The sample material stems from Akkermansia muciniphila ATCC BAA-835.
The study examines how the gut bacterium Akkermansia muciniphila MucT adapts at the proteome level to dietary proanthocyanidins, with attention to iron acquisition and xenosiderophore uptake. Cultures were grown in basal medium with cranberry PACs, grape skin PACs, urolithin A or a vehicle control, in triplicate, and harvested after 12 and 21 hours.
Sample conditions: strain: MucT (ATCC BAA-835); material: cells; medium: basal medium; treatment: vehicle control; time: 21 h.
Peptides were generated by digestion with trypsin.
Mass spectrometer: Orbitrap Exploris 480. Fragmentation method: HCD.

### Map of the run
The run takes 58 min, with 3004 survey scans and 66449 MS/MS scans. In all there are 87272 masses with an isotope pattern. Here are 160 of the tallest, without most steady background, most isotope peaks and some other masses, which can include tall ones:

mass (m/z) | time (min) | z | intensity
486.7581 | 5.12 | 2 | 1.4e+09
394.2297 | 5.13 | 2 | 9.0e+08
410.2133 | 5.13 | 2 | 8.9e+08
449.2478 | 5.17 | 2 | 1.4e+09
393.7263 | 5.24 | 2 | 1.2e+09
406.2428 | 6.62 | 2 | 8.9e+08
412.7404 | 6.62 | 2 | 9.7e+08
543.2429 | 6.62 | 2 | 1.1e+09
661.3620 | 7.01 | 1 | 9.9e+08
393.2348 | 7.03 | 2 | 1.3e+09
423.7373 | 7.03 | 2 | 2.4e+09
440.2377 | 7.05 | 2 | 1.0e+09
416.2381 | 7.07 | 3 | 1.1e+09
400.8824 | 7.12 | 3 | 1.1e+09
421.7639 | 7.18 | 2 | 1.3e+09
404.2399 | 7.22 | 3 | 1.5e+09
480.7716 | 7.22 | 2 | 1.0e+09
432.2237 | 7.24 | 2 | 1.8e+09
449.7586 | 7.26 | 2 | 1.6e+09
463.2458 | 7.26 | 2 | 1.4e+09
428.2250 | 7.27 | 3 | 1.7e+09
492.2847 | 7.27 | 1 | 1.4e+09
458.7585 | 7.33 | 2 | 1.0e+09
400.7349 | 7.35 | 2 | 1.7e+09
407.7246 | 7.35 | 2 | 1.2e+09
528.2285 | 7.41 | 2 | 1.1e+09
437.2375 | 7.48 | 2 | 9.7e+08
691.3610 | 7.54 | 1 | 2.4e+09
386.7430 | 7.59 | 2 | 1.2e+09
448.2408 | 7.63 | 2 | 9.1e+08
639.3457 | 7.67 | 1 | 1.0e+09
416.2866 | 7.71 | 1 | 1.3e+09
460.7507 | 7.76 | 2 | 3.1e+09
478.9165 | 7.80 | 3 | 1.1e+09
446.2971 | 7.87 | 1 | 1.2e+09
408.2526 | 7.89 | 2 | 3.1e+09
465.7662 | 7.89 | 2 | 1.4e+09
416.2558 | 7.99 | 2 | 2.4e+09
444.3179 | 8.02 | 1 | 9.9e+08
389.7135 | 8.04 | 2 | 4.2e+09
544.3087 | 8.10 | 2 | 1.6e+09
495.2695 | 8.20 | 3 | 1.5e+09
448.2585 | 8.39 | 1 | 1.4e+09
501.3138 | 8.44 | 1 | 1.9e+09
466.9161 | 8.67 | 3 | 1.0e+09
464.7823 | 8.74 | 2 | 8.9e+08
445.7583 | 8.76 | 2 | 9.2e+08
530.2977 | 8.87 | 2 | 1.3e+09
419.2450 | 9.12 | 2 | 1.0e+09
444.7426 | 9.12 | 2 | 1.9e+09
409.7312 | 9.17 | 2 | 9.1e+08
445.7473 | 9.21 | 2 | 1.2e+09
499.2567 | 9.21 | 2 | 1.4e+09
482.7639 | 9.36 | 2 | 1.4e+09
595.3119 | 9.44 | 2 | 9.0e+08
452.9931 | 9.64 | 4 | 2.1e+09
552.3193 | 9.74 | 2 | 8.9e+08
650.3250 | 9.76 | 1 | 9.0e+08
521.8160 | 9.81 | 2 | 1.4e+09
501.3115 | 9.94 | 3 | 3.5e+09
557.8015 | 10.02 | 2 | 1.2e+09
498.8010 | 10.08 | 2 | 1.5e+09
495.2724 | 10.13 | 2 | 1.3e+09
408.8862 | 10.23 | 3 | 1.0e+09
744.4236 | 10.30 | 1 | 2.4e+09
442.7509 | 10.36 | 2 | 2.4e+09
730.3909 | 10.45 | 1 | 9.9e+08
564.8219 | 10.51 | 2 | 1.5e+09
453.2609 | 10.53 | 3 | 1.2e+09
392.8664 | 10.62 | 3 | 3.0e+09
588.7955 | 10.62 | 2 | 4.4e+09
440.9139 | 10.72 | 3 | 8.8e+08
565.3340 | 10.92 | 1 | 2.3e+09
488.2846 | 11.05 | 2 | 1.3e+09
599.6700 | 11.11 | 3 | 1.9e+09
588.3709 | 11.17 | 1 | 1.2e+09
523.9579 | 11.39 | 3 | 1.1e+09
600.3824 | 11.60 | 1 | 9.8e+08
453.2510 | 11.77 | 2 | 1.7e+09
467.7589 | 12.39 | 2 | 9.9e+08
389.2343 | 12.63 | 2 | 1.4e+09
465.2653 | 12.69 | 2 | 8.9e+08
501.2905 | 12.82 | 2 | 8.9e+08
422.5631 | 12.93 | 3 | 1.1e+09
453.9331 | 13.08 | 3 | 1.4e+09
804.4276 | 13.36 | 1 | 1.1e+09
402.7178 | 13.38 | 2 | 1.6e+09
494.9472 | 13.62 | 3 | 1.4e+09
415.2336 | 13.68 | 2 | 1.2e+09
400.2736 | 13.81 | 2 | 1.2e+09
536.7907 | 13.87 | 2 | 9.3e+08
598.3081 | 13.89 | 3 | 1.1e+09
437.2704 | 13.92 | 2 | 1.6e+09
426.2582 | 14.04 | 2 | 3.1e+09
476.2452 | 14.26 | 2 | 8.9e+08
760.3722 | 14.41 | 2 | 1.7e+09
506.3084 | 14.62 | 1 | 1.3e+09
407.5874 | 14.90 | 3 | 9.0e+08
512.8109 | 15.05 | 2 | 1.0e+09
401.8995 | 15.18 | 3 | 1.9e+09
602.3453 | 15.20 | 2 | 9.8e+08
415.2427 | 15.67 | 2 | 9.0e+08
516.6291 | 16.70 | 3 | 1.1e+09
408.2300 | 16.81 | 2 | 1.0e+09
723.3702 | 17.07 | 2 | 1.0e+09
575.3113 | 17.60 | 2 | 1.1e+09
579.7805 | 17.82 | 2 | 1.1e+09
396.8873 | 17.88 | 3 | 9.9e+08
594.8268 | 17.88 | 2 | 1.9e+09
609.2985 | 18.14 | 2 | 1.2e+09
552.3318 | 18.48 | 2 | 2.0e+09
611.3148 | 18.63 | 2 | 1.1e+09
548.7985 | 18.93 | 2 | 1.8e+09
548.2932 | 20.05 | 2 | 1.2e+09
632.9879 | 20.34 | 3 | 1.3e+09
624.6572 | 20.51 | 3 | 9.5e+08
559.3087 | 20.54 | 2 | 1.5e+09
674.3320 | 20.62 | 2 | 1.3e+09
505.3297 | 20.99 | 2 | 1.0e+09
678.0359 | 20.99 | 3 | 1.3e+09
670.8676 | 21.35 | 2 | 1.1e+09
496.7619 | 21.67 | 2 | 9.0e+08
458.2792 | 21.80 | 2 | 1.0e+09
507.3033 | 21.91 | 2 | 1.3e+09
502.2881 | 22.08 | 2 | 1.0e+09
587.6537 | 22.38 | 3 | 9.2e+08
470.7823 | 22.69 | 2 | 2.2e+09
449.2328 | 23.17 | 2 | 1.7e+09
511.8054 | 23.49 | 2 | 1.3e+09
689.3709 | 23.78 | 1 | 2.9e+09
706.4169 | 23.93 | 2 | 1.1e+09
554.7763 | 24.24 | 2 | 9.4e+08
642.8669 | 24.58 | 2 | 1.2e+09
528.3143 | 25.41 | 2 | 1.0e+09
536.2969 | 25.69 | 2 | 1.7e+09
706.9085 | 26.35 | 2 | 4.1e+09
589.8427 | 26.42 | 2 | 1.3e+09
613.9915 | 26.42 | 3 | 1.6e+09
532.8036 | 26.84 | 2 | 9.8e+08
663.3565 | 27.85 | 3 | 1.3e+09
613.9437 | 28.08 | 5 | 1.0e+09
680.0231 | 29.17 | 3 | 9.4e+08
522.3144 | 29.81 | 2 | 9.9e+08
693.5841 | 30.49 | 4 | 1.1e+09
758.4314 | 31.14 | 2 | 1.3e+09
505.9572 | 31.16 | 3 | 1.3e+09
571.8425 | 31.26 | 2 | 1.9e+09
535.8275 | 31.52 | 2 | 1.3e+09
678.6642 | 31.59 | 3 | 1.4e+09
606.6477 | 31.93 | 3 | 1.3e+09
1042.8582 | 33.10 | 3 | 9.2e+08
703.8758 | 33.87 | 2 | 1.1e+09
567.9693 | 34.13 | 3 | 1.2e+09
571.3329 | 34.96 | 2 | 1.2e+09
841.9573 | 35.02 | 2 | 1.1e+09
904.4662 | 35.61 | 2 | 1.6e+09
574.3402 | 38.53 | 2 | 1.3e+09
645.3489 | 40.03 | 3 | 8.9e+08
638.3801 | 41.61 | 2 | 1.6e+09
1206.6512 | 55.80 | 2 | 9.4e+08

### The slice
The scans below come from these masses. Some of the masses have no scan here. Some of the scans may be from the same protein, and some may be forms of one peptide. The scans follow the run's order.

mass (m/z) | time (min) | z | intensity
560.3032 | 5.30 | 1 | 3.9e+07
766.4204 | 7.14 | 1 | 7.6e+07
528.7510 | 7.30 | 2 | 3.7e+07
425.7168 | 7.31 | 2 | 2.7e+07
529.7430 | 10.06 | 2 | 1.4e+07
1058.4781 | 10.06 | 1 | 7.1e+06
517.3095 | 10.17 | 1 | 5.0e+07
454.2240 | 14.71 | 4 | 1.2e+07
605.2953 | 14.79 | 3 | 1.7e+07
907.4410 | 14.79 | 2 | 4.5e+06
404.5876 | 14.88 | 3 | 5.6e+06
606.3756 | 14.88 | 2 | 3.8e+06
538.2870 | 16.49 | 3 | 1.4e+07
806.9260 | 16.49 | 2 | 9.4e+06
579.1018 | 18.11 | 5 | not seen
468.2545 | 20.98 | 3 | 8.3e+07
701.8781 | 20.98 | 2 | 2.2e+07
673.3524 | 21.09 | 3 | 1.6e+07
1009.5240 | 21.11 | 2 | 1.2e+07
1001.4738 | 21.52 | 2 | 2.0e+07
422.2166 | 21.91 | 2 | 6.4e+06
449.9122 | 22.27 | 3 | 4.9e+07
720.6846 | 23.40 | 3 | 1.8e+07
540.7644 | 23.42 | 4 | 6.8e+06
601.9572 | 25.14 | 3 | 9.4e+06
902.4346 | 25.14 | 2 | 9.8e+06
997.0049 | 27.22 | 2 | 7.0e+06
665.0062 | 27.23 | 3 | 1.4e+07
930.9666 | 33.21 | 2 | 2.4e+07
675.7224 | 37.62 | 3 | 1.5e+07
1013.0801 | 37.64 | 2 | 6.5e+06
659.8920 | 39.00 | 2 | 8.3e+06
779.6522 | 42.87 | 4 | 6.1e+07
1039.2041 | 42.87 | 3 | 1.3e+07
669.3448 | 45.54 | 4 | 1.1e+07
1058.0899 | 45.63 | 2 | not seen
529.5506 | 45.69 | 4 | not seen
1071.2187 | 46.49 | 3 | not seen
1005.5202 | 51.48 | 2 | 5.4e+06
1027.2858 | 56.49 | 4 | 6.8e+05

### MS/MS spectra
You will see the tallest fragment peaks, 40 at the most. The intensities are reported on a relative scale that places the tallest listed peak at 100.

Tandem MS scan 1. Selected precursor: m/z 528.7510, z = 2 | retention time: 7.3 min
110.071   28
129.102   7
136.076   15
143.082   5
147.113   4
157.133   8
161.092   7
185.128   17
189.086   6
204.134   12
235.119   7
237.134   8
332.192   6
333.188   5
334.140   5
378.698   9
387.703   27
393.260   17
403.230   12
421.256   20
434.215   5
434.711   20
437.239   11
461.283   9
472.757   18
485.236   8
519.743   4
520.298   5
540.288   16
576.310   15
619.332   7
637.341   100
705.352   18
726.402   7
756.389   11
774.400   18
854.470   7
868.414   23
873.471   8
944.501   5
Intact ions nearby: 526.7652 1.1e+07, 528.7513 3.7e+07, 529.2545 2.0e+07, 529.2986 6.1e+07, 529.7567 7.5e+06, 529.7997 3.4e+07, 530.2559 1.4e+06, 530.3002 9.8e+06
Likeliest peptide: STYEDKASR (0.99)
Explained peaks:
136.076  imm. Y
161.092  a2
189.086  b2
333.188  y3
334.140  b3-H2O
434.711  y7++
461.283  y4
485.236  y8++
519.743  precursor-H2O++
576.310  y5
705.352  y6
868.414  y7
Likely also present: LAVHPHAQGK (2+), giving y1 147.113, b2 185.128, y2 204.134, y3 332.192, y4 403.230, b4 421.256, y5 540.288, y6 637.341, b7 726.402, y7 774.400, y8 873.471, y9 944.501

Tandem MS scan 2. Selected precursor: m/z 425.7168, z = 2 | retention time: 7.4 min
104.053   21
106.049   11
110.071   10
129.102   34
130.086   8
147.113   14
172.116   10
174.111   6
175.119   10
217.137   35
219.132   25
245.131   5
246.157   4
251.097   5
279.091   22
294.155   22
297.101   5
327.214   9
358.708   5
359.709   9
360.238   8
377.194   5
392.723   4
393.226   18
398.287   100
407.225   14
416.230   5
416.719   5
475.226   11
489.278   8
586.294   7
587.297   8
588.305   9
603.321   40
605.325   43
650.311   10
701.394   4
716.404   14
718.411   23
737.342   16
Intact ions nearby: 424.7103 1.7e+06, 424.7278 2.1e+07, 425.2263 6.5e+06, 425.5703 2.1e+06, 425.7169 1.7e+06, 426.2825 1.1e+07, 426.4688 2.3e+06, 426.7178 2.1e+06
Likeliest peptide: ISSTTDAR (0.90)
Explained peaks:
175.119  y1
246.157  y2
416.719  precursor-H2O++
650.311  y6
737.342  y7
Likely also present: MLNEGRK (2+), giving y1 147.113, b2 245.131, y3 360.238, y4 489.278, y5 603.321, y6 716.404

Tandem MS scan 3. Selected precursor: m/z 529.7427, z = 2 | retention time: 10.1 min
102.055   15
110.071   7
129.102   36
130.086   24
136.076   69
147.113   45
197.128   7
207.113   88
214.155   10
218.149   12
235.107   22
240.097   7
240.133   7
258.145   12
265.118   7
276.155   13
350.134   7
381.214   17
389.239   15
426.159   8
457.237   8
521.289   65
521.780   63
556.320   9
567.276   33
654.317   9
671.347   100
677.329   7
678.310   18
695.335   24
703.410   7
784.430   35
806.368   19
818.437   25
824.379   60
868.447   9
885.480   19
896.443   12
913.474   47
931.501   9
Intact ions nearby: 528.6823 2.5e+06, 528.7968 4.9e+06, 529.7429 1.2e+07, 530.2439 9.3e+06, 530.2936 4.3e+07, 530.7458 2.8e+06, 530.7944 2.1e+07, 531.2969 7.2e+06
Likeliest peptide: AYEQGEYAK (0.99)
Explained peaks:
102.055  imm. E
129.102  y1-H2O
130.086  y1-NH3
136.076  imm. Y
147.113  y1
207.113  a2
218.149  y2
235.107  b2
350.134  int(GEY)
381.214  y3
567.276  y5
677.329  y6-H2O
678.310  y6-NH3
695.335  y6
806.368  y7-H2O
824.379  y7
Likely also present: RLTNADLEK (2+), giving y2 276.155, y3 389.239, b5 556.320, b6 671.347, b7 784.430, b8 913.474

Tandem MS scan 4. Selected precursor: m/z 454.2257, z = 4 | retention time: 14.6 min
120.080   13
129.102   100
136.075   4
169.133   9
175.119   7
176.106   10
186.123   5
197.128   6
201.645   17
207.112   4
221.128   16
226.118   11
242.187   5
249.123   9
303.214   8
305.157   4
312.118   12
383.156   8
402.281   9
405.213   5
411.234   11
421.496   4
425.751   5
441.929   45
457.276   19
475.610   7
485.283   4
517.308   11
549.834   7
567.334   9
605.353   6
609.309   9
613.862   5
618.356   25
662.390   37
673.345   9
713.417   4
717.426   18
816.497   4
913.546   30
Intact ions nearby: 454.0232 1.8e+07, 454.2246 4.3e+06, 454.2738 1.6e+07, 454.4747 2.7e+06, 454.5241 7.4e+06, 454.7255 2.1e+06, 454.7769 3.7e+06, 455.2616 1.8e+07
Likeliest peptide: AFKPSESSEELPHAER (0.55)
Explained peaks:
120.080  imm. F
175.119  y1
305.157  y5++
609.309  y5
Likely also present: IKFTPQGKPVVTDVKR (4+), giving b2 242.187, y2 303.214, y3 402.281, y4 517.308, y5 618.356, y6 717.426, y7 816.497, y8 913.546

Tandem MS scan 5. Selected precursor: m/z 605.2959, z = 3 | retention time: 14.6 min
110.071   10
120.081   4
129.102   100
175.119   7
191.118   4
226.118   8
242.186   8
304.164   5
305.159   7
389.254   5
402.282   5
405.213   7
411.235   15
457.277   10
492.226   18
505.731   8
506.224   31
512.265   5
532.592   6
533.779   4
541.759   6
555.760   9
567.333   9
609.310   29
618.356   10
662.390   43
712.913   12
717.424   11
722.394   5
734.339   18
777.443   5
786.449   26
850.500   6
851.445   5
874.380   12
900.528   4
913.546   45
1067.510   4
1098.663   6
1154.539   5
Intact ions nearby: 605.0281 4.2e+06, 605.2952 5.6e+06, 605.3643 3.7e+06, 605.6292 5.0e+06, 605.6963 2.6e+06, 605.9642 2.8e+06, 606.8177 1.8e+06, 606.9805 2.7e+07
Likeliest peptide: AFKPSESSEELPHAER (0.99)
Explained peaks:
110.071  imm. H
120.081  imm. F
175.119  y1
191.118  a2
304.164  y2
305.159  y5++
532.592  y14+++
609.310  y5
722.394  y6
734.339  y13++
1067.510  y9
1154.539  y10
Likely also present: IKFTPQGKPVVTDVKR (3+), giving b2 242.186, b3 389.254, y3 402.282, y5 618.356, y6 717.424, b8 900.528, y8 913.546, y10 1098.663

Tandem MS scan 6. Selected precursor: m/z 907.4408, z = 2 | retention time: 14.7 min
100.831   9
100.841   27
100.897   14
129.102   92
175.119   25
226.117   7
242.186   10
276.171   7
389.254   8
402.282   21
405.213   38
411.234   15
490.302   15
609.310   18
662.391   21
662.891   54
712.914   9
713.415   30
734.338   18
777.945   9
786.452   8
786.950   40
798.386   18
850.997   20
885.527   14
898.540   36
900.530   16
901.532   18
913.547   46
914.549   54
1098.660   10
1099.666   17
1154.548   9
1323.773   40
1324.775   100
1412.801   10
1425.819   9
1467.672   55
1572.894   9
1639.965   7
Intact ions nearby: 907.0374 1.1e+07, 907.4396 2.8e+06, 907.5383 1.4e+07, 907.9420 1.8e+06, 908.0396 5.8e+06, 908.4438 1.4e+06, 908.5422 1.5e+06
The same neutral mass as scan 5, at another charge and at about the same time. Shared peaks include that scan's y1, y5, y10 and y13++.
Likeliest peptide: AFKPSESSEELPHAER (0.90)
Explained peaks:
175.119  y1
609.310  y5
734.338  y13++
798.386  y14++
1154.548  y10
1467.672  y13
Likely also present: IKFTPQGKPVVTDVKR (2+), giving b2 242.186, b3 389.254, y3 402.282, b4 490.302, b8 900.530, y8 913.547, y10 1098.660, y12 1323.773

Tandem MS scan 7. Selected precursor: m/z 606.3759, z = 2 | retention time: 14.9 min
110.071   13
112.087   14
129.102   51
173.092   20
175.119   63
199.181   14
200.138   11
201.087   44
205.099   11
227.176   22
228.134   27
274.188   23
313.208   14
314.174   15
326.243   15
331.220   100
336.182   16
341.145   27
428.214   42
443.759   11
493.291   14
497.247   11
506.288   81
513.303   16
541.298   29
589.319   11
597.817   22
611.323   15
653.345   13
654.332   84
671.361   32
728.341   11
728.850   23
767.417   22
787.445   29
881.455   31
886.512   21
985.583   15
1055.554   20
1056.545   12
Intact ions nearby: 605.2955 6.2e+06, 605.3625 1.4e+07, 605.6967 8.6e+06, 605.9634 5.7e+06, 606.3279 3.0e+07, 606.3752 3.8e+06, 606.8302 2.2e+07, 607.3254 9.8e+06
Likeliest peptide: LLVVTQKTPGR (0.90)
Explained peaks:
112.087  imm. R-NH3
175.119  y1
199.181  a2
227.176  b2
326.243  b3
443.759  y8++
493.291  y9++
787.445  y7
886.512  y8
985.583  y9
Likely also present: AELNLPQDRR (2+), giving b2 201.087, b3 314.174, y2 331.220, b4 428.214, b5 541.298, y5 671.361

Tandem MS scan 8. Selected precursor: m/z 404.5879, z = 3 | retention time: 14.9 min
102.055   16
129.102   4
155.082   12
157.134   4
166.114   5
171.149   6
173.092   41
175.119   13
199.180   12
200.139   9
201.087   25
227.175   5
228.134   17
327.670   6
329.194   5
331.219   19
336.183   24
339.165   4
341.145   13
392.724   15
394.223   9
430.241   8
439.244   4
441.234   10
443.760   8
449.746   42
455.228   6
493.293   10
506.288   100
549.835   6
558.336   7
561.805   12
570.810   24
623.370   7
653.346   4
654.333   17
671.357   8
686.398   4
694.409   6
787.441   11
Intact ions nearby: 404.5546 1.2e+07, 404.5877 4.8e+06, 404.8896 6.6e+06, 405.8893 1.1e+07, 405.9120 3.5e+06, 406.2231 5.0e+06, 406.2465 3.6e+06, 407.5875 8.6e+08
Same neutral mass as scan 7, in a different charge state and at about the same time. Shared peaks include scan 7's b2, y1, y7, y8++ and y9++.
Likeliest peptide: LLVVTQKTPGR (0.99)
Explained peaks:
175.119  y1
199.180  a2
227.175  b2
329.194  y3
394.223  y7++
430.241  y4
443.760  y8++
493.293  y9++
549.835  y10++
558.336  y5
686.398  y6
787.441  y7

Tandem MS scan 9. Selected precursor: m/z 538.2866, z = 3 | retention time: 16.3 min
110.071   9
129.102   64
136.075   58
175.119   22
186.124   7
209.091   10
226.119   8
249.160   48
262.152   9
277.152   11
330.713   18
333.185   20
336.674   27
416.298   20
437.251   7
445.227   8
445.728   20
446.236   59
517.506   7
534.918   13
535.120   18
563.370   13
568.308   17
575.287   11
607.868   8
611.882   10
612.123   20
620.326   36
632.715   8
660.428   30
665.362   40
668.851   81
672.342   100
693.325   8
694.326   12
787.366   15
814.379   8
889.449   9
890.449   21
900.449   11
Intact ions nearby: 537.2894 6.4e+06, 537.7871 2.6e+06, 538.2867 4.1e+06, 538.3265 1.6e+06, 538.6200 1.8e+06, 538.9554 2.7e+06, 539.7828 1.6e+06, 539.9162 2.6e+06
Likeliest peptide: LYPPNKLDPGQNTR (0.99)
Explained peaks:
136.075  imm. Y
175.119  y1
249.160  a2
277.152  b2
336.674  y6++
437.251  int(PPNK)
446.236  y12+++
568.308  int(PNKLD)
575.287  y5
620.326  y11++
665.362  int(PPNKLD)
668.851  y12++
672.342  y6
787.366  y7
900.449  y8

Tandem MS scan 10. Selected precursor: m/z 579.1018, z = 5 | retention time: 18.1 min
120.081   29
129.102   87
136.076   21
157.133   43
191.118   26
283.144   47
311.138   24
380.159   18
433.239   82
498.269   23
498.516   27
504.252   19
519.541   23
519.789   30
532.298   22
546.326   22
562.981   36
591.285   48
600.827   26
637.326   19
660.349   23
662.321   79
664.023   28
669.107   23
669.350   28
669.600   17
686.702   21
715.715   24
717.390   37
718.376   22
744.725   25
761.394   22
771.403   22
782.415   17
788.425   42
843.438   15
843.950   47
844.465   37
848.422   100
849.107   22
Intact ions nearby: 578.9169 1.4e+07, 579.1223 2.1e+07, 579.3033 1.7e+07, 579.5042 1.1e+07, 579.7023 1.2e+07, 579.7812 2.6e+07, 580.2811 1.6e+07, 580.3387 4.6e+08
Likeliest peptide: AFKPSESSEELPHAERQHMLQAIKK (0.90)
Explained peaks:
120.081  imm. F
129.102  y1-H2O
191.118  a2
504.252  b14+++
562.981  y14+++
686.702  y17+++
715.715  y18+++
744.725  y19+++
849.107  y22+++
Likely also present: YFSVASGGGTGR (2+), giving b2 311.138, y7 591.285, y8 662.321, y9 761.394, y10 848.422

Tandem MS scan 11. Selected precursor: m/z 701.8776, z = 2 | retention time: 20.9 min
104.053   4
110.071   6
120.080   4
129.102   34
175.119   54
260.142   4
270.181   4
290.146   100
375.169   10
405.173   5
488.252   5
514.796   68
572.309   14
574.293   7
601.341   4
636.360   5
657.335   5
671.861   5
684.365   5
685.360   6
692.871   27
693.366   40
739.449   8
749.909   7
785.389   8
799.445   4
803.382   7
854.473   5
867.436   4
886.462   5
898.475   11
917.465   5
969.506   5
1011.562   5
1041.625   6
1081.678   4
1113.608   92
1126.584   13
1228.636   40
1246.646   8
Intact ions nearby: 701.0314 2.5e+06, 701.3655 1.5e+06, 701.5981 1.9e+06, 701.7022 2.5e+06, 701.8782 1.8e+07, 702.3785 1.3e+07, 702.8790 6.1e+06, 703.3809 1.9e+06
Likeliest peptide: MKDILQLRDDR (0.99)
Explained peaks:
104.053  imm. M
175.119  y1
260.142  b2
290.146  y2
375.169  b3
405.173  y3
488.252  b4
514.796  y8++
572.309  y9++
601.341  b5
636.360  y10++
657.335  y5-NH3
692.871  precursor-H2O++
693.366  precursor-NH3++
785.389  y6-NH3
898.475  y7-NH3
1011.562  y8-NH3
1113.608  b9
1126.584  y9-NH3
1228.636  b10

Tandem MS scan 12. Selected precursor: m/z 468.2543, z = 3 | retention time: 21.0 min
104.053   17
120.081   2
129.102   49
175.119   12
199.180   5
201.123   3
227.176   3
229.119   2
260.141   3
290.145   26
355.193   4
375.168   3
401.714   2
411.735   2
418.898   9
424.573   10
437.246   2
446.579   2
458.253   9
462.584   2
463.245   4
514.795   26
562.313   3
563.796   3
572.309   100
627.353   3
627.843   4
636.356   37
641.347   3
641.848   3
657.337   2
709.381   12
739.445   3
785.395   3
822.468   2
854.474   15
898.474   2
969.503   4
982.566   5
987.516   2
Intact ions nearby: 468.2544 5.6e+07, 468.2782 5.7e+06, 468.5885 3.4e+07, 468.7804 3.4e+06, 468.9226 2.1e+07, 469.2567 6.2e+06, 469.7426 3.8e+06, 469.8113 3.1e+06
Same neutral mass as scan 11, in a different charge state and at about the same time. Shared peaks include that scan's b2, b3, y1, y2, y8++, y9++ and y10++.
Likeliest peptide: MKDILQLRDDR (0.99)
Explained peaks:
104.053  imm. M
175.119  y1
201.123  int(DI-CO)
229.119  int(DI)
260.141  b2
290.145  y2
375.168  b3
401.714  y6++
424.573  y10+++
458.253  y7++
514.795  y8++
563.796  y9-NH3++
572.309  y9++
627.353  y10-H2O++
627.843  y10-NH3++
636.356  y10++
657.337  y5-NH3
785.395  y6-NH3
898.474  y7-NH3
Likely also present: ILFVGCKR (2+), giving b2 227.176, y4 463.245, y5 562.313, y6 709.381, y7 822.468

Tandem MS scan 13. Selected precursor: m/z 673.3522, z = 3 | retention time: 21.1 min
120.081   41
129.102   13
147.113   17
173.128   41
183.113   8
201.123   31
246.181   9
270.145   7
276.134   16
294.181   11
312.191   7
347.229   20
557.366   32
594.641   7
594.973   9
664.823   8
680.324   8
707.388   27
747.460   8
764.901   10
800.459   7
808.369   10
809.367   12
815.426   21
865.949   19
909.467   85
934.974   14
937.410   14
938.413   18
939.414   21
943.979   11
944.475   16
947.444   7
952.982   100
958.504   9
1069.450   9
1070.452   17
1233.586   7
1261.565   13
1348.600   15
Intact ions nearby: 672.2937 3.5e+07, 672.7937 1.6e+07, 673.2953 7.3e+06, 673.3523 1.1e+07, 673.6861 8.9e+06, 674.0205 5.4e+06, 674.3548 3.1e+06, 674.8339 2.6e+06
Likeliest peptide: ISSTTDARDLSANEPITVK (0.99)
Explained peaks:
129.102  y1-H2O
147.113  y1
173.128  a2
183.113  b2-H2O
201.123  b2
246.181  y2
270.145  b3-H2O
294.181  int(PIT-H2O)
312.191  int(PIT)
347.229  y3
557.366  y5
707.388  y13++
764.901  y14++
800.459  y7
815.426  y15++
865.949  y16++
909.467  y17++
943.979  y18-H2O++
944.475  y18-NH3++
947.444  b9
952.982  y18++

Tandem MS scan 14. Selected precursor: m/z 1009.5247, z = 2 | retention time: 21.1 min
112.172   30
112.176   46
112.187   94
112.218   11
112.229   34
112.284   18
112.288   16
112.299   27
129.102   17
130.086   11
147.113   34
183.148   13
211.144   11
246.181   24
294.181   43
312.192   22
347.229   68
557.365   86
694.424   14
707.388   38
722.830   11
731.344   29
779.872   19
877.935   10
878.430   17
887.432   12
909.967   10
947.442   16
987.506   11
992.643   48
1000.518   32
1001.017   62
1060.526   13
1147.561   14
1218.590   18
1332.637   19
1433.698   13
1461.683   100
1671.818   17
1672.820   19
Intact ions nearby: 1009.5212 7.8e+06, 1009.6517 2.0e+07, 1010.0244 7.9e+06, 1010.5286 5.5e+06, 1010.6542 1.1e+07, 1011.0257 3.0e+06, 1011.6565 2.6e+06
Same neutral mass as scan 13, at another charge and at about the same time. Recurring here: that scan's b9, y1, y2, y3, y5 and y13++.
Likeliest peptide: ISSTTDARDLSANEPITVK (0.99)
Explained peaks:
129.102  y1-H2O
130.086  y1-NH3
147.113  y1
183.148  int(PI-CO)
211.144  int(PI)
246.181  y2
294.181  int(PIT-H2O)
312.192  int(PIT)
347.229  y3
557.365  y5
707.388  y13++
722.830  b14-NH3++
731.344  b14++
779.872  b15++
877.935  b17-H2O++
878.430  b17-NH3++
947.442  b9
1000.518  precursor-H2O++
1001.017  precursor-NH3++
1060.526  b10
1147.561  b11
1218.590  b12
1332.637  b13
1461.683  b14
1671.818  b16
1672.820  b16 13C

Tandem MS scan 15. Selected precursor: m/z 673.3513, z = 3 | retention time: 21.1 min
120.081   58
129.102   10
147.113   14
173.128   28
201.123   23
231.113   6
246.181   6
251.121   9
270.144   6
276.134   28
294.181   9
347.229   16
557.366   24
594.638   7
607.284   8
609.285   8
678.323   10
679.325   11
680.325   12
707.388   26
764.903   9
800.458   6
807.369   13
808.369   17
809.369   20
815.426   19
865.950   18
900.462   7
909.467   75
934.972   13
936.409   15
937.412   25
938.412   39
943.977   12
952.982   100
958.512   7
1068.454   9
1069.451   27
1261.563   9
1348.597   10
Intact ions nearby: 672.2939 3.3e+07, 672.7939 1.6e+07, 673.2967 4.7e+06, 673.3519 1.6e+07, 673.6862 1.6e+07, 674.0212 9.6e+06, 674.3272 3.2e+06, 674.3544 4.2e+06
Same precursor as scan 13 and at about the same time. The peaks in common include scan 13's y5, y7, y13++, y14++, y15++, y16++, y17++ and y18++.
Likeliest peptide: ISSTTDARDLSANEPITVK (0.99)
Explained peaks:
129.102  y1-H2O
147.113  y1
173.128  a2
201.123  b2
246.181  y2
270.144  b3-H2O
347.229  y3
557.366  y5
707.388  y13++
764.903  y14++
800.458  y7
815.426  y15++
865.950  y16++
900.462  y17-H2O++
909.467  y17++
943.977  y18-H2O++
952.982  y18++
958.512  y9

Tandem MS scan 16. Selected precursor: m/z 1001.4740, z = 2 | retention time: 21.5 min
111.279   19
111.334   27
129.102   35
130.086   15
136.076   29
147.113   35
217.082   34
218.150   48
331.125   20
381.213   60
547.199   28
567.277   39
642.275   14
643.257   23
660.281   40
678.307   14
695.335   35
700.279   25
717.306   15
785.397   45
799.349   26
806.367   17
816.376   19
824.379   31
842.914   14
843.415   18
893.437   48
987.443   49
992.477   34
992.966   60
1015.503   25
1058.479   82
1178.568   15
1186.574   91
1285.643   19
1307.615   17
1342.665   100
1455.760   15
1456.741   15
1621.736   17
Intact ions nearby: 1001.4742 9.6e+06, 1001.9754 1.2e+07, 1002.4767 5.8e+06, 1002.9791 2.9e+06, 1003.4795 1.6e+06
Against scan 3, the neutral mass is about 943.46 Da heavier. Recurring here: that scan's y1, y2, y3, y5, y6 and y7. Moved by the same mass: scan 3's b2 to 1178.568 (b11 here).
Likeliest peptide: SETDNLGVKAYEQGEYAK (0.99)
Explained peaks:
129.102  y1-H2O
130.086  y1-NH3
136.076  imm. Y
147.113  y1
217.082  b2
218.150  y2
331.125  int(TDN)
381.213  y3
547.199  b5
567.277  y5
642.275  b6-H2O
643.257  b6-NH3
660.281  b6
678.307  y6-NH3
695.335  y6
700.279  b7-NH3
717.306  b7
785.397  y14++
799.349  b8-NH3
806.367  y7-H2O
816.376  b8
824.379  y7
842.914  y15++
843.415  y15++ 13C
893.437  y16++
987.443  y8
992.477  precursor-H2O++
992.966  precursor-NH3++
1015.503  b10
1058.479  y9
1178.568  b11
1186.574  y10
1285.643  y11
1307.615  b12
1342.665  y12
1455.760  y13
1621.736  b15

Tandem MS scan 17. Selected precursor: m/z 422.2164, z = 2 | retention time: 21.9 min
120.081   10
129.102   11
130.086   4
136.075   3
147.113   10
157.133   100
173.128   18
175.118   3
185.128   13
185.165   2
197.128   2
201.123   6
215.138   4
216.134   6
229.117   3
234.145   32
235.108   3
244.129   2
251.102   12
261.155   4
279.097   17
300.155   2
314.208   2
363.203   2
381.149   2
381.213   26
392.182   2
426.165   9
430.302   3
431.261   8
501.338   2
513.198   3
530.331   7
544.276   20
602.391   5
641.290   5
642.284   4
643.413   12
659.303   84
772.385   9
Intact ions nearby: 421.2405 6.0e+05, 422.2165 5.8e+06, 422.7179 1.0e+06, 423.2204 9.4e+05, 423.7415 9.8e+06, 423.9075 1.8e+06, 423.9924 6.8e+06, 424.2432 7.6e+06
Likeliest peptide: AIDYFSK (0.99)
Explained peaks:
120.081  imm. F
129.102  y1-H2O
130.086  y1-NH3
136.075  imm. Y
147.113  y1
157.133  a2
185.128  b2
216.134  y2-H2O
229.117  int(ID)
234.145  y2
235.108  int(FS)
251.102  int(DY-CO)
279.097  int(DY)
300.155  b3
363.203  y3-H2O
381.213  y3
392.182  int(IDY)
426.165  int(DYF)
513.198  int(DYFS)
544.276  y4
641.290  y5-H2O
659.303  y5
772.385  y6
Likely also present: SIIVGLNK (2+), giving b2 201.123, y2 261.155, b3 314.208, y4 431.261, y5 530.331, y6 643.413

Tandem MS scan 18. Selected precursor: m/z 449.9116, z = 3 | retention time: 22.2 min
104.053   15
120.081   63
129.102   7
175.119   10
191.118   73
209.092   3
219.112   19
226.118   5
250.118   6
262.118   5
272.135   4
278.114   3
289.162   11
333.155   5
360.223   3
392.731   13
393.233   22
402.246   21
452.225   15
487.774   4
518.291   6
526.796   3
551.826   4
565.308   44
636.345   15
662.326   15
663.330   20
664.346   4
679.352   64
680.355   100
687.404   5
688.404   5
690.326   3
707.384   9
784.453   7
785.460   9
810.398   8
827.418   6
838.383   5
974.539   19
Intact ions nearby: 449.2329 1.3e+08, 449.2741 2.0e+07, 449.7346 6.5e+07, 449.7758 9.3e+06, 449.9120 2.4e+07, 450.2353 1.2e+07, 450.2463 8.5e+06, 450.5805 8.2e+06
Likeliest peptide: MNKPGLAALNYR (0.95); or MNKPGLAALYNR (0.05)
The peaks leave doubt about the order of one residue pair.
Explained peaks for the leading candidate:
104.053  imm. M
175.119  y1
452.225  y3
487.774  y9++
551.826  y10++
565.308  y4
636.345  y5
707.384  y6
974.539  y9

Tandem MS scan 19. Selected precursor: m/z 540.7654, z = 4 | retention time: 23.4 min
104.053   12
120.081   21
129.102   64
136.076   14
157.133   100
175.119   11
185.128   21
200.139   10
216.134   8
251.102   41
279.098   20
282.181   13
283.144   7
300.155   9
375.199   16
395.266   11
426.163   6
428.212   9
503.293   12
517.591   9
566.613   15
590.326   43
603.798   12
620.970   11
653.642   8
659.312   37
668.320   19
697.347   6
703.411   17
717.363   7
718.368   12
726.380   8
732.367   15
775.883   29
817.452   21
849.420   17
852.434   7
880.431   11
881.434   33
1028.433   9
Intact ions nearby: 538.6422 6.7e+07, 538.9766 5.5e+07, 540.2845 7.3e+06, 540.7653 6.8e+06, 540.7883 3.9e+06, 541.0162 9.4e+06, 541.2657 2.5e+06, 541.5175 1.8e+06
Likeliest peptide: AIDYFSKESGNMNLSKAER (0.99)
Explained peaks:
104.053  imm. M
120.081  imm. F
136.076  imm. Y
157.133  a2
175.119  y1
185.128  b2
200.139  int(KA)
216.134  int(SK)
251.102  int(DY-CO)
279.098  int(DY)
300.155  b3
375.199  y3
426.163  int(DYF)
503.293  y4
517.591  y14+++
566.613  y15+++
590.326  y5
603.798  y11++
620.970  y16+++
659.312  y17+++
668.320  y12++
703.411  y6
732.367  y13++
775.883  y14++
817.452  y7
849.420  y15++

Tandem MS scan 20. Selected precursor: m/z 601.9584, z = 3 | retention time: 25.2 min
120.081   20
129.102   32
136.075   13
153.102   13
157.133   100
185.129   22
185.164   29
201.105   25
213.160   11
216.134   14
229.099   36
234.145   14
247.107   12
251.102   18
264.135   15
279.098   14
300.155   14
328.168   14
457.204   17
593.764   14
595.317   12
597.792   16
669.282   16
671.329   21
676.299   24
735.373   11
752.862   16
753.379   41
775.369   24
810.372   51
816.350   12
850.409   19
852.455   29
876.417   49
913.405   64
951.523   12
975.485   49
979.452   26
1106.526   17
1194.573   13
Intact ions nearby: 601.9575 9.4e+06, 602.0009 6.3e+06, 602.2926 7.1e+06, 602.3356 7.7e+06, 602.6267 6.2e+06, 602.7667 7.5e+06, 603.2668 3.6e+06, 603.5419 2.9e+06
Compared with scan 19, this peptide measures about 356.18 Da lighter. Recurring here: scan 19's b2 and b3. Moved by the same mass, divided by the ion's charge: that scan's y5 to 234.145 (y2 here), y14++ to 597.792 (y11++ here), y15++ to 671.329 (y12++ here).
Likeliest peptide: AIDYFSKESGNMNLSK (0.90)
Explained peaks:
120.081  imm. F
129.102  y1-H2O
136.075  imm. Y
157.133  a2
185.129  b2
216.134  y2-H2O
234.145  y2
300.155  b3
597.792  y11++
671.329  y12++
752.862  y13++
810.372  y14++
850.409  y8
979.452  y9
1194.573  y11

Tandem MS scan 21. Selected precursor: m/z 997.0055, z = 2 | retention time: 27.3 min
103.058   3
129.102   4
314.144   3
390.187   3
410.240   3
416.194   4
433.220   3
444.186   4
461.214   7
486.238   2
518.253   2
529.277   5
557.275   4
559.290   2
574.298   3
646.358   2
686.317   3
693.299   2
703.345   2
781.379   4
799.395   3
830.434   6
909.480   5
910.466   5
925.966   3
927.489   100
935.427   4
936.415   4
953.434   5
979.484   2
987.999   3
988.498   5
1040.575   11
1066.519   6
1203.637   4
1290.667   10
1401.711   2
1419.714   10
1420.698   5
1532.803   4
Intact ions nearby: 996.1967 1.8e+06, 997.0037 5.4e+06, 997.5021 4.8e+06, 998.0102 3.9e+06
Likeliest peptide: AAGNFIESYIPPSKQNEK (0.99)
Explained peaks:
129.102  y1-H2O
314.144  b4
410.240  int(PPSK)
433.220  a5
444.186  b5-NH3
461.214  b5
518.253  y4
557.275  b6-NH3
574.298  b6
646.358  y5
686.317  b7-NH3
703.345  b7
830.434  y7
909.480  y8-H2O
910.466  y8-NH3
925.966  y16++
927.489  y8
935.427  b9-H2O
936.415  b9-NH3
953.434  b9
987.999  precursor-H2O++
988.498  precursor-NH3++
1040.575  y9
1066.519  b10
1203.637  y10
1290.667  y11
1401.711  y12-H2O
1419.714  y12
1532.803  y13

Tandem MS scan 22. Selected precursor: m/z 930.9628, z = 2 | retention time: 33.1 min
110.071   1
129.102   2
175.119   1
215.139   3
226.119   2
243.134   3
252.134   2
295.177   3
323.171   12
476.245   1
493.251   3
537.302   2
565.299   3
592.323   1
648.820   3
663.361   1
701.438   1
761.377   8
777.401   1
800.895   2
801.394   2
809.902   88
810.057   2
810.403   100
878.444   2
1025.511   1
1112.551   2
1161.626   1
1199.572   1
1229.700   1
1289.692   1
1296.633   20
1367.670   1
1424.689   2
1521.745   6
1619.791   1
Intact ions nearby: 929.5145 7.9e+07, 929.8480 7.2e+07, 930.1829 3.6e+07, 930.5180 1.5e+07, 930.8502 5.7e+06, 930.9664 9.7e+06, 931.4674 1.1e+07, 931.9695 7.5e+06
Likeliest peptide: ELPPGAPSSFTNAVGNFR (0.99)
Explained peaks:
175.119  y1
215.139  a2
226.119  int(PGA)
243.134  b2
252.134  int(PPG)
323.171  int(PPGA)
476.245  b5-H2O
493.251  y4
537.302  a6
565.299  b6
592.323  y5
648.820  y12++
663.361  y6
761.377  y15++
777.401  y7
800.895  y16-H2O++
801.394  y16-NH3++
809.902  y16++
810.403  y16++ 13C
878.444  y8
1025.511  y9
1112.551  y10
1199.572  y11
1296.633  y12
1367.670  y13
1424.689  y14
1521.745  y15

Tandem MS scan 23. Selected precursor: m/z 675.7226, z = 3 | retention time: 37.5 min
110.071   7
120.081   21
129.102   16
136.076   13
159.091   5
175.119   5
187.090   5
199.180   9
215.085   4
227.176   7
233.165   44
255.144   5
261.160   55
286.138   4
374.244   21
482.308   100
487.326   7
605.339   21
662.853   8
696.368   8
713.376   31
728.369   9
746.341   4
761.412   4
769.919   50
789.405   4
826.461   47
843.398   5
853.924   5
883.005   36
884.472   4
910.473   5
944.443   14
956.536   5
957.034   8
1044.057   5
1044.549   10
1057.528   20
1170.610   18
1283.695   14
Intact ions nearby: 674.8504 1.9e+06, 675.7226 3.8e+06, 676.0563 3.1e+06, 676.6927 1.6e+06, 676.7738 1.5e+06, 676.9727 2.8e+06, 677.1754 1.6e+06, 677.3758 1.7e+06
Likeliest peptide: LFIILTDGSIARQDPLPR (0.99)
Explained peaks:
120.081  imm. F
175.119  y1
199.180  int(II-CO)
227.176  int(II)
233.165  a2
255.144  y2-NH3
261.160  b2
374.244  b3
482.308  y4
487.326  b4
605.339  y11++
662.853  y12++
713.376  y13++
761.412  y14-NH3++
769.919  y14++
826.461  y15++
883.005  y16++
956.536  y17++
957.034  y17++ 13C

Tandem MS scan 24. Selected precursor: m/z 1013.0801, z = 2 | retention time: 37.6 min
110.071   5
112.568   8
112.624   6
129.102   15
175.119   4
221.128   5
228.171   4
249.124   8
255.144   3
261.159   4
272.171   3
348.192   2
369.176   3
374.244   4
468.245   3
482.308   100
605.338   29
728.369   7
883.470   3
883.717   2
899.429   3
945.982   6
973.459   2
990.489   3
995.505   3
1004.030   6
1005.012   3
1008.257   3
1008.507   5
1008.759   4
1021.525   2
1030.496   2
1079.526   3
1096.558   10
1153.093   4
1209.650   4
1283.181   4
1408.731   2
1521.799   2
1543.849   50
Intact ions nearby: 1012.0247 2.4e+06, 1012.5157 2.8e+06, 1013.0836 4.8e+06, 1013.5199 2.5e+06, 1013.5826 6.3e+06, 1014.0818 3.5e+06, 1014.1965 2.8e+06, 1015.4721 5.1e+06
The same neutral mass as scan 23, in a different charge state and at about the same time. Shared peaks include scan 23's b2, b3, y1, y4 and y11++.
Likeliest peptide: LFIILTDGSIARQDPLPR (0.90)
Explained peaks:
175.119  y1
255.144  y2-NH3
261.159  b2
272.171  y2
374.244  b3
482.308  y4
605.338  y11++
1521.799  y14-NH3
1543.849  b14

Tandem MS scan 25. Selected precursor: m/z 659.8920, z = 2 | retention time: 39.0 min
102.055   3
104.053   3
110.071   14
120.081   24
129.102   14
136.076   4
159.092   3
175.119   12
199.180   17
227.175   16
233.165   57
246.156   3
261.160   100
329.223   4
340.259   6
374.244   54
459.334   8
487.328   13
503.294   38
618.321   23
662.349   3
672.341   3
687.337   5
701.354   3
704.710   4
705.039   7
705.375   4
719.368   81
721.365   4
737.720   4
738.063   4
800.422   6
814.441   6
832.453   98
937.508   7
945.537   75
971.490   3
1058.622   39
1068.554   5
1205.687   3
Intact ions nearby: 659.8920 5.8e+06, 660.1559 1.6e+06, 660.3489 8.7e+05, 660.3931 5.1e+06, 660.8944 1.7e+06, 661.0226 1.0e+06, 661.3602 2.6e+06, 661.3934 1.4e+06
Against scan 24, the neutral mass is about 706.38 Da lighter. Shared peaks include scan 24's b2, b3 and y1.
Likeliest peptide: LFIILTDGSIAR (0.99)
Explained peaks:
120.081  imm. F
175.119  y1
199.180  int(II-CO)
227.175  int(II)
233.165  a2
246.156  y2
261.160  b2
340.259  int(IIL)
374.244  b3
459.334  a4
487.328  b4
503.294  y5
618.321  y6
701.354  y7-H2O
719.368  y7
814.441  y8-H2O
832.453  y8
945.537  y9
1058.622  y10
1205.687  y11

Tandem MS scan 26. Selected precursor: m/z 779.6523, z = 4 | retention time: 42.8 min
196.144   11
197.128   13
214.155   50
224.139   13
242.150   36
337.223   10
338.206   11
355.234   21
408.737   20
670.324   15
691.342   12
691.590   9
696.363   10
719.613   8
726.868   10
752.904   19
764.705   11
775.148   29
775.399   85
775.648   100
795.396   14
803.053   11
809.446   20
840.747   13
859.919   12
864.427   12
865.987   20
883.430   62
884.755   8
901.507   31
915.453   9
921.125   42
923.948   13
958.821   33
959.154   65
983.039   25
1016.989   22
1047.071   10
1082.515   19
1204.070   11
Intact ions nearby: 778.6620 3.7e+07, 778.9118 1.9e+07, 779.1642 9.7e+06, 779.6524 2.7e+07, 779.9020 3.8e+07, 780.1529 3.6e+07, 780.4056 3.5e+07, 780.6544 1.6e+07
Likeliest peptide: QIILGAIDKMWQEHLYNMDSLREGVR (0.99)
Explained peaks:
214.155  a2
224.139  b2-H2O
242.150  b2
337.223  b3-H2O
338.206  b3-NH3
355.234  b3
408.737  y7++
670.324  y11++
726.868  y12++
764.705  y18+++
775.148  precursor-H2O++++
775.399  precursor-NH3++++
775.648  precursor-NH3++++ 13C
795.396  y13++
803.053  y19+++
840.747  y20+++
859.919  y14++
864.427  y21+++
883.430  y22+++
921.125  y23+++
923.948  y15++
958.821  y24+++
959.154  y24+++ 13C
1016.989  y16++
1082.515  y17++
1204.070  y19++

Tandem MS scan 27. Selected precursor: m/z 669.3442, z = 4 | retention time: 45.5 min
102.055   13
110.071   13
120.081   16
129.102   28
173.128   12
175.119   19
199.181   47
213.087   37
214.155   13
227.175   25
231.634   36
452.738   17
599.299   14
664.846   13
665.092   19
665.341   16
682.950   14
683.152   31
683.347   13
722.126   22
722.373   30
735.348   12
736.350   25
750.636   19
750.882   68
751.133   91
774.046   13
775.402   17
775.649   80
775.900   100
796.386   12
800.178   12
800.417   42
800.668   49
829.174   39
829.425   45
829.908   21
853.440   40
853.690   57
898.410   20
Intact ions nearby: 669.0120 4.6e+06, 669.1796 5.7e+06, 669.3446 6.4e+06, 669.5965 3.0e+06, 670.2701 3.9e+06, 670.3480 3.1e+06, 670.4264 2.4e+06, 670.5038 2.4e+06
Likeliest peptide: QIILGAIDKMWQEHLYNMDSLR (0.90)
Explained peaks:
102.055  imm. E
110.071  imm. H
175.119  y1
214.155  a2
664.846  precursor-H2O++++
665.092  precursor-NH3++++
665.341  precursor-NH3++++ 13C
735.348  y6
736.350  y18+++
774.046  y19+++
796.386  b20+++
898.410  y7

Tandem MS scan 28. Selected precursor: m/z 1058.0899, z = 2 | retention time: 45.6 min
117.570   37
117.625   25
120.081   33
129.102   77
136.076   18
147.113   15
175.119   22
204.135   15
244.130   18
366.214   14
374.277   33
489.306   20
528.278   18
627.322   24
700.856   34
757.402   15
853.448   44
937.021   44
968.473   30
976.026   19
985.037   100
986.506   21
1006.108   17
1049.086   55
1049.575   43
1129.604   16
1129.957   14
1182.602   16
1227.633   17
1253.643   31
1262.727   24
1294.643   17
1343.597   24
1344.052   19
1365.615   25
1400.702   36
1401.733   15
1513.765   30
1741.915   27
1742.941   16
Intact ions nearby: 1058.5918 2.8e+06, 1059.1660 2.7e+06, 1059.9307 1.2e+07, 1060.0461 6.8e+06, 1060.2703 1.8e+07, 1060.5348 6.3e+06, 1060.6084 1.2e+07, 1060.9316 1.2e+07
Likeliest peptide: LEERPIDDTIAFLIDKVK (0.99)
Explained peaks:
120.081  imm. F
129.102  y1-H2O
147.113  y1
244.130  int(DK)
374.277  y3
489.306  y4
528.278  b4
627.322  b11++
700.856  b12++
757.402  b13++
853.448  b7
937.021  y16++
968.473  b8
976.026  b17-H2O++
985.037  b17++
1049.086  precursor-H2O++
1049.575  precursor-NH3++
1182.602  b10
1253.643  b11
1262.727  y11
1400.702  b12
1513.765  b13
1741.915  b15

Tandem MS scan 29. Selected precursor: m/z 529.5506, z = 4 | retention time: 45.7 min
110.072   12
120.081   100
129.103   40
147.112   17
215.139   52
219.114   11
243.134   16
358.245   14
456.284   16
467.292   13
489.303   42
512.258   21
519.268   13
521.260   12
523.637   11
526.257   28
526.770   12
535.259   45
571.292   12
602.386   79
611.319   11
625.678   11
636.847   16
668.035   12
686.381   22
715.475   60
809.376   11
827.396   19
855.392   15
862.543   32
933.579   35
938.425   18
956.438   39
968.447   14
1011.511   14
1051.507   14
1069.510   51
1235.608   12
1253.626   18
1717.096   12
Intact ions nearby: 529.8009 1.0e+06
The same neutral mass as scan 28, in a different charge state and at about the same time. Recurring here: scan 28's b11, y1 and y4.
Likeliest peptide: LEERPIDDTIAFLIDKVK (0.99)
Explained peaks:
120.081  imm. F
129.103  y1-H2O
147.112  y1
215.139  a2
219.114  int(AF)
243.134  b2
358.245  y6++
456.284  int(IDKV)
467.292  y8++
489.303  y4
526.257  b9-H2O++
535.259  b9++
602.386  y5
668.035  y17+++
715.475  y6
862.543  y7
933.579  y8
1051.507  b9-H2O
1069.510  b9
1235.608  b11-H2O
1253.626  b11

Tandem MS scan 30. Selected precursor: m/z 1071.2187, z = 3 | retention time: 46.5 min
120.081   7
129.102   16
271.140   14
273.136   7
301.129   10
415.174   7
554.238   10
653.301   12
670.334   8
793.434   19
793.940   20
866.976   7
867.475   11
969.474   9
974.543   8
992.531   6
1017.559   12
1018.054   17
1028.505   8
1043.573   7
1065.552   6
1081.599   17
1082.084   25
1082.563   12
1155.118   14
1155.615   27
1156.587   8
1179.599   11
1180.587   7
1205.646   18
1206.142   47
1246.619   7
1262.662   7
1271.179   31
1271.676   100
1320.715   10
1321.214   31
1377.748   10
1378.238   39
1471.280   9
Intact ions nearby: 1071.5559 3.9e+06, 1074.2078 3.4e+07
Likeliest peptide: GVNWNVMTFQSTLFPLRAGEVTASGTVTAR selected as M+1 (0.45); or GVNWNVMTFQ[Deamidated]STLFPLRAGEVTASGTVTAR (0.40)
The 1 Da shift has two readings: isotope or deamidation.
Explained peaks for the leading candidate:
120.081  imm. F
129.102  a2
271.140  b3
415.174  int(NWN)
554.238  b5-NH3
653.301  b6-NH3
670.334  b6
793.434  y16++
793.940  y16++ 13C
866.976  y17++
867.475  y17++ 13C
1017.559  y20++
1018.054  y20++ 13C
1081.599  y21++
1155.118  y22++
1155.615  y22++ 13C
1205.646  y23++
1206.142  y23++ 13C
1262.662  y24-NH3++
1271.179  y24++
1271.676  y24++ 13C
1320.715  y25++
1321.214  y25++ 13C
1377.748  y26++
1378.238  y26++ 13C

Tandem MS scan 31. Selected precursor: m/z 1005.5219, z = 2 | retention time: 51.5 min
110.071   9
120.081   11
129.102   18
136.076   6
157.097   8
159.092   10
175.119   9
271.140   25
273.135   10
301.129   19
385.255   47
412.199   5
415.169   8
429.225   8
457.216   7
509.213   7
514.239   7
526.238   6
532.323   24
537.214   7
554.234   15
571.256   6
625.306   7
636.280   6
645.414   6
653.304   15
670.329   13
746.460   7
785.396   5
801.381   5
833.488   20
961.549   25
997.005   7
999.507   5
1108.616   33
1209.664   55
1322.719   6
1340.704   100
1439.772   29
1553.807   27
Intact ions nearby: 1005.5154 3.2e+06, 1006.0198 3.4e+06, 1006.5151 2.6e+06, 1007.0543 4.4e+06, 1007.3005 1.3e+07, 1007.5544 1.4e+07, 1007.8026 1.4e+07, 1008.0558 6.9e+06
Likeliest peptide: GVNWNVMTFQSTLFPLR (0.99)
Explained peaks:
120.081  imm. F
129.102  a2
157.097  b2
159.092  imm. W
175.119  y1
271.140  b3
273.135  int(NW-CO)
301.129  int(NW)
385.255  y3
415.169  int(NWN)
429.225  a4
457.216  b4
514.239  int(VNWN)
532.323  y4
554.234  b5-NH3
571.256  b5
645.414  y5
653.304  b6-NH3
670.329  b6
746.460  y6
801.381  b7
833.488  y7
961.549  y8
997.005  precursor-NH3++
1108.616  y9
1209.664  y10
1340.704  y11
1439.772  y12
1553.807  y13

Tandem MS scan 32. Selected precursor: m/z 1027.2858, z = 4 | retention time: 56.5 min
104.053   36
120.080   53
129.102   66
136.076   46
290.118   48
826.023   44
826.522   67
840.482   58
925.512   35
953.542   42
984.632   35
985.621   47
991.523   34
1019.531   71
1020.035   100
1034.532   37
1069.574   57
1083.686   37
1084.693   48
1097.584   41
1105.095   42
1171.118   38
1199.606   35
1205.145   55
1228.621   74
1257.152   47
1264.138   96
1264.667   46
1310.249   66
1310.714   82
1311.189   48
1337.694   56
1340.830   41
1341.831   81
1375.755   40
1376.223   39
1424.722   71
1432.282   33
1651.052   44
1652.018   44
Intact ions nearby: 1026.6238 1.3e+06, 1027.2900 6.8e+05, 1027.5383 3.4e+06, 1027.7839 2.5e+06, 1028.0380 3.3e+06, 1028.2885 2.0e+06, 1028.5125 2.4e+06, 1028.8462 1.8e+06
Likeliest peptide: unidentified

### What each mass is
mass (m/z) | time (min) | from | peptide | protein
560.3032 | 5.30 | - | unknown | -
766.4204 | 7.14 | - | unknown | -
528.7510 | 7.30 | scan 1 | STYEDKASR | secA
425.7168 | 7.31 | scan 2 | ISSTTDAR | TPR repeat-containing protein (B2UMN8)
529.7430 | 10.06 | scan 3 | AYEQGEYAK | TPR repeat-containing protein (B2UMN8)
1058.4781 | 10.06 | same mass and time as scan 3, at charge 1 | AYEQGEYAK | TPR repeat-containing protein (B2UMN8)
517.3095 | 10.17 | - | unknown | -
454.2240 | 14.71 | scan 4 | AFKPSESSEELPHAER (uncertain) | TPR repeat-containing protein (B2UMN8), if the peptide is right
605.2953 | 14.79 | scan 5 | AFKPSESSEELPHAER | TPR repeat-containing protein (B2UMN8)
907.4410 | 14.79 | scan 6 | AFKPSESSEELPHAER | TPR repeat-containing protein (B2UMN8)
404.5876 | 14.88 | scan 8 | LLVVTQKTPGR | TPR repeat-containing protein (B2UMN8)
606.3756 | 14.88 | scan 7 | LLVVTQKTPGR | TPR repeat-containing protein (B2UMN8)
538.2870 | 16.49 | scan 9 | LYPPNKLDPGQNTR | TPR repeat-containing protein (B2UMN8)
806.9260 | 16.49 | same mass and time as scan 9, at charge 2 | LYPPNKLDPGQNTR | TPR repeat-containing protein (B2UMN8)
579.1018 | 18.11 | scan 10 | AFKPSESSEELPHAERQHMLQAIKK | TPR repeat-containing protein (B2UMN8)
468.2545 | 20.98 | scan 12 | MKDILQLRDDR | TPR repeat-containing protein (B2UMN8)
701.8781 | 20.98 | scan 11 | MKDILQLRDDR | TPR repeat-containing protein (B2UMN8)
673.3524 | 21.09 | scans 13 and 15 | ISSTTDARDLSANEPITVK | TPR repeat-containing protein (B2UMN8)
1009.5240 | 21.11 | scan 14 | ISSTTDARDLSANEPITVK | TPR repeat-containing protein (B2UMN8)
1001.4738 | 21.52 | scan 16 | SETDNLGVKAYEQGEYAK | TPR repeat-containing protein (B2UMN8)
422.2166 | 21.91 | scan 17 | AIDYFSK | TPR repeat-containing protein (B2UMN8)
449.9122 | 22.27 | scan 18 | MNKPGLAALNYR | TPR repeat-containing protein (B2UMN8)
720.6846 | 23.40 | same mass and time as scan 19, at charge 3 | AIDYFSKESGNMNLSKAER | TPR repeat-containing protein (B2UMN8)
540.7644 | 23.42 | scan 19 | AIDYFSKESGNMNLSKAER | TPR repeat-containing protein (B2UMN8)
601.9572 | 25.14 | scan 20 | AIDYFSKESGNMNLSK | TPR repeat-containing protein (B2UMN8)
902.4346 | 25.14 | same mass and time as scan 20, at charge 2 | AIDYFSKESGNMNLSK | TPR repeat-containing protein (B2UMN8)
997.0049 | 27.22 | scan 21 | AAGNFIESYIPPSKQNEK | TPR repeat-containing protein (B2UMN8)
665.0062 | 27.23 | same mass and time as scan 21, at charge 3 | AAGNFIESYIPPSKQNEK | TPR repeat-containing protein (B2UMN8)
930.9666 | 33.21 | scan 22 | ELPPGAPSSFTNAVGNFR | TPR repeat-containing protein (B2UMN8)
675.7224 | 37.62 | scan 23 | LFIILTDGSIARQDPLPR | TPR repeat-containing protein (B2UMN8)
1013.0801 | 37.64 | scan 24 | LFIILTDGSIARQDPLPR | TPR repeat-containing protein (B2UMN8)
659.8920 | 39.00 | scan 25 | LFIILTDGSIAR | TPR repeat-containing protein (B2UMN8)
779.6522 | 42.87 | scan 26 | QIILGAIDKMWQEHLYNMDSLREGVR | secA
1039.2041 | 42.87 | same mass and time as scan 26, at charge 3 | QIILGAIDKMWQEHLYNMDSLREGVR | secA
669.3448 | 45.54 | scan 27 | QIILGAIDKMWQEHLYNMDSLR | secA
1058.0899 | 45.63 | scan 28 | LEERPIDDTIAFLIDKVK | secA
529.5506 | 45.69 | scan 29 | LEERPIDDTIAFLIDKVK | secA
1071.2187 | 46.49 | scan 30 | GVNWNVMTFQSTLFPLRAGEVTASGTVTAR selected as M+1 (uncertain) | TPR repeat-containing protein (B2UMN8)
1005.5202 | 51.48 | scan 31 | GVNWNVMTFQSTLFPLR | TPR repeat-containing protein (B2UMN8)
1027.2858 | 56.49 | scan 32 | unknown | -

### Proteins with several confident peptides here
- Scans 1, 26, 27, 28 and 29: 4 peptides of Protein translocase subunit SecA (secA, B2UPV6). These scans cover residues 869-895 and 907-932 of its 1117 residues.
- Scans 2, 3, 5, 6, 7, 8, 9, 10, 11, 12, 13, 14, 15, 16, 17, 18, 19, 20, 21, 22, 23, 24, 25, 30 and 31: 19 peptides of TPR repeat-containing protein (Amuc_1776, B2UMN8). These scans cover residues 40-57, 208-237, 270-306, 331-344, 499-552, 578-614, 628-639 and 745-755 of its 804 residues. Scan 4 may belong here too.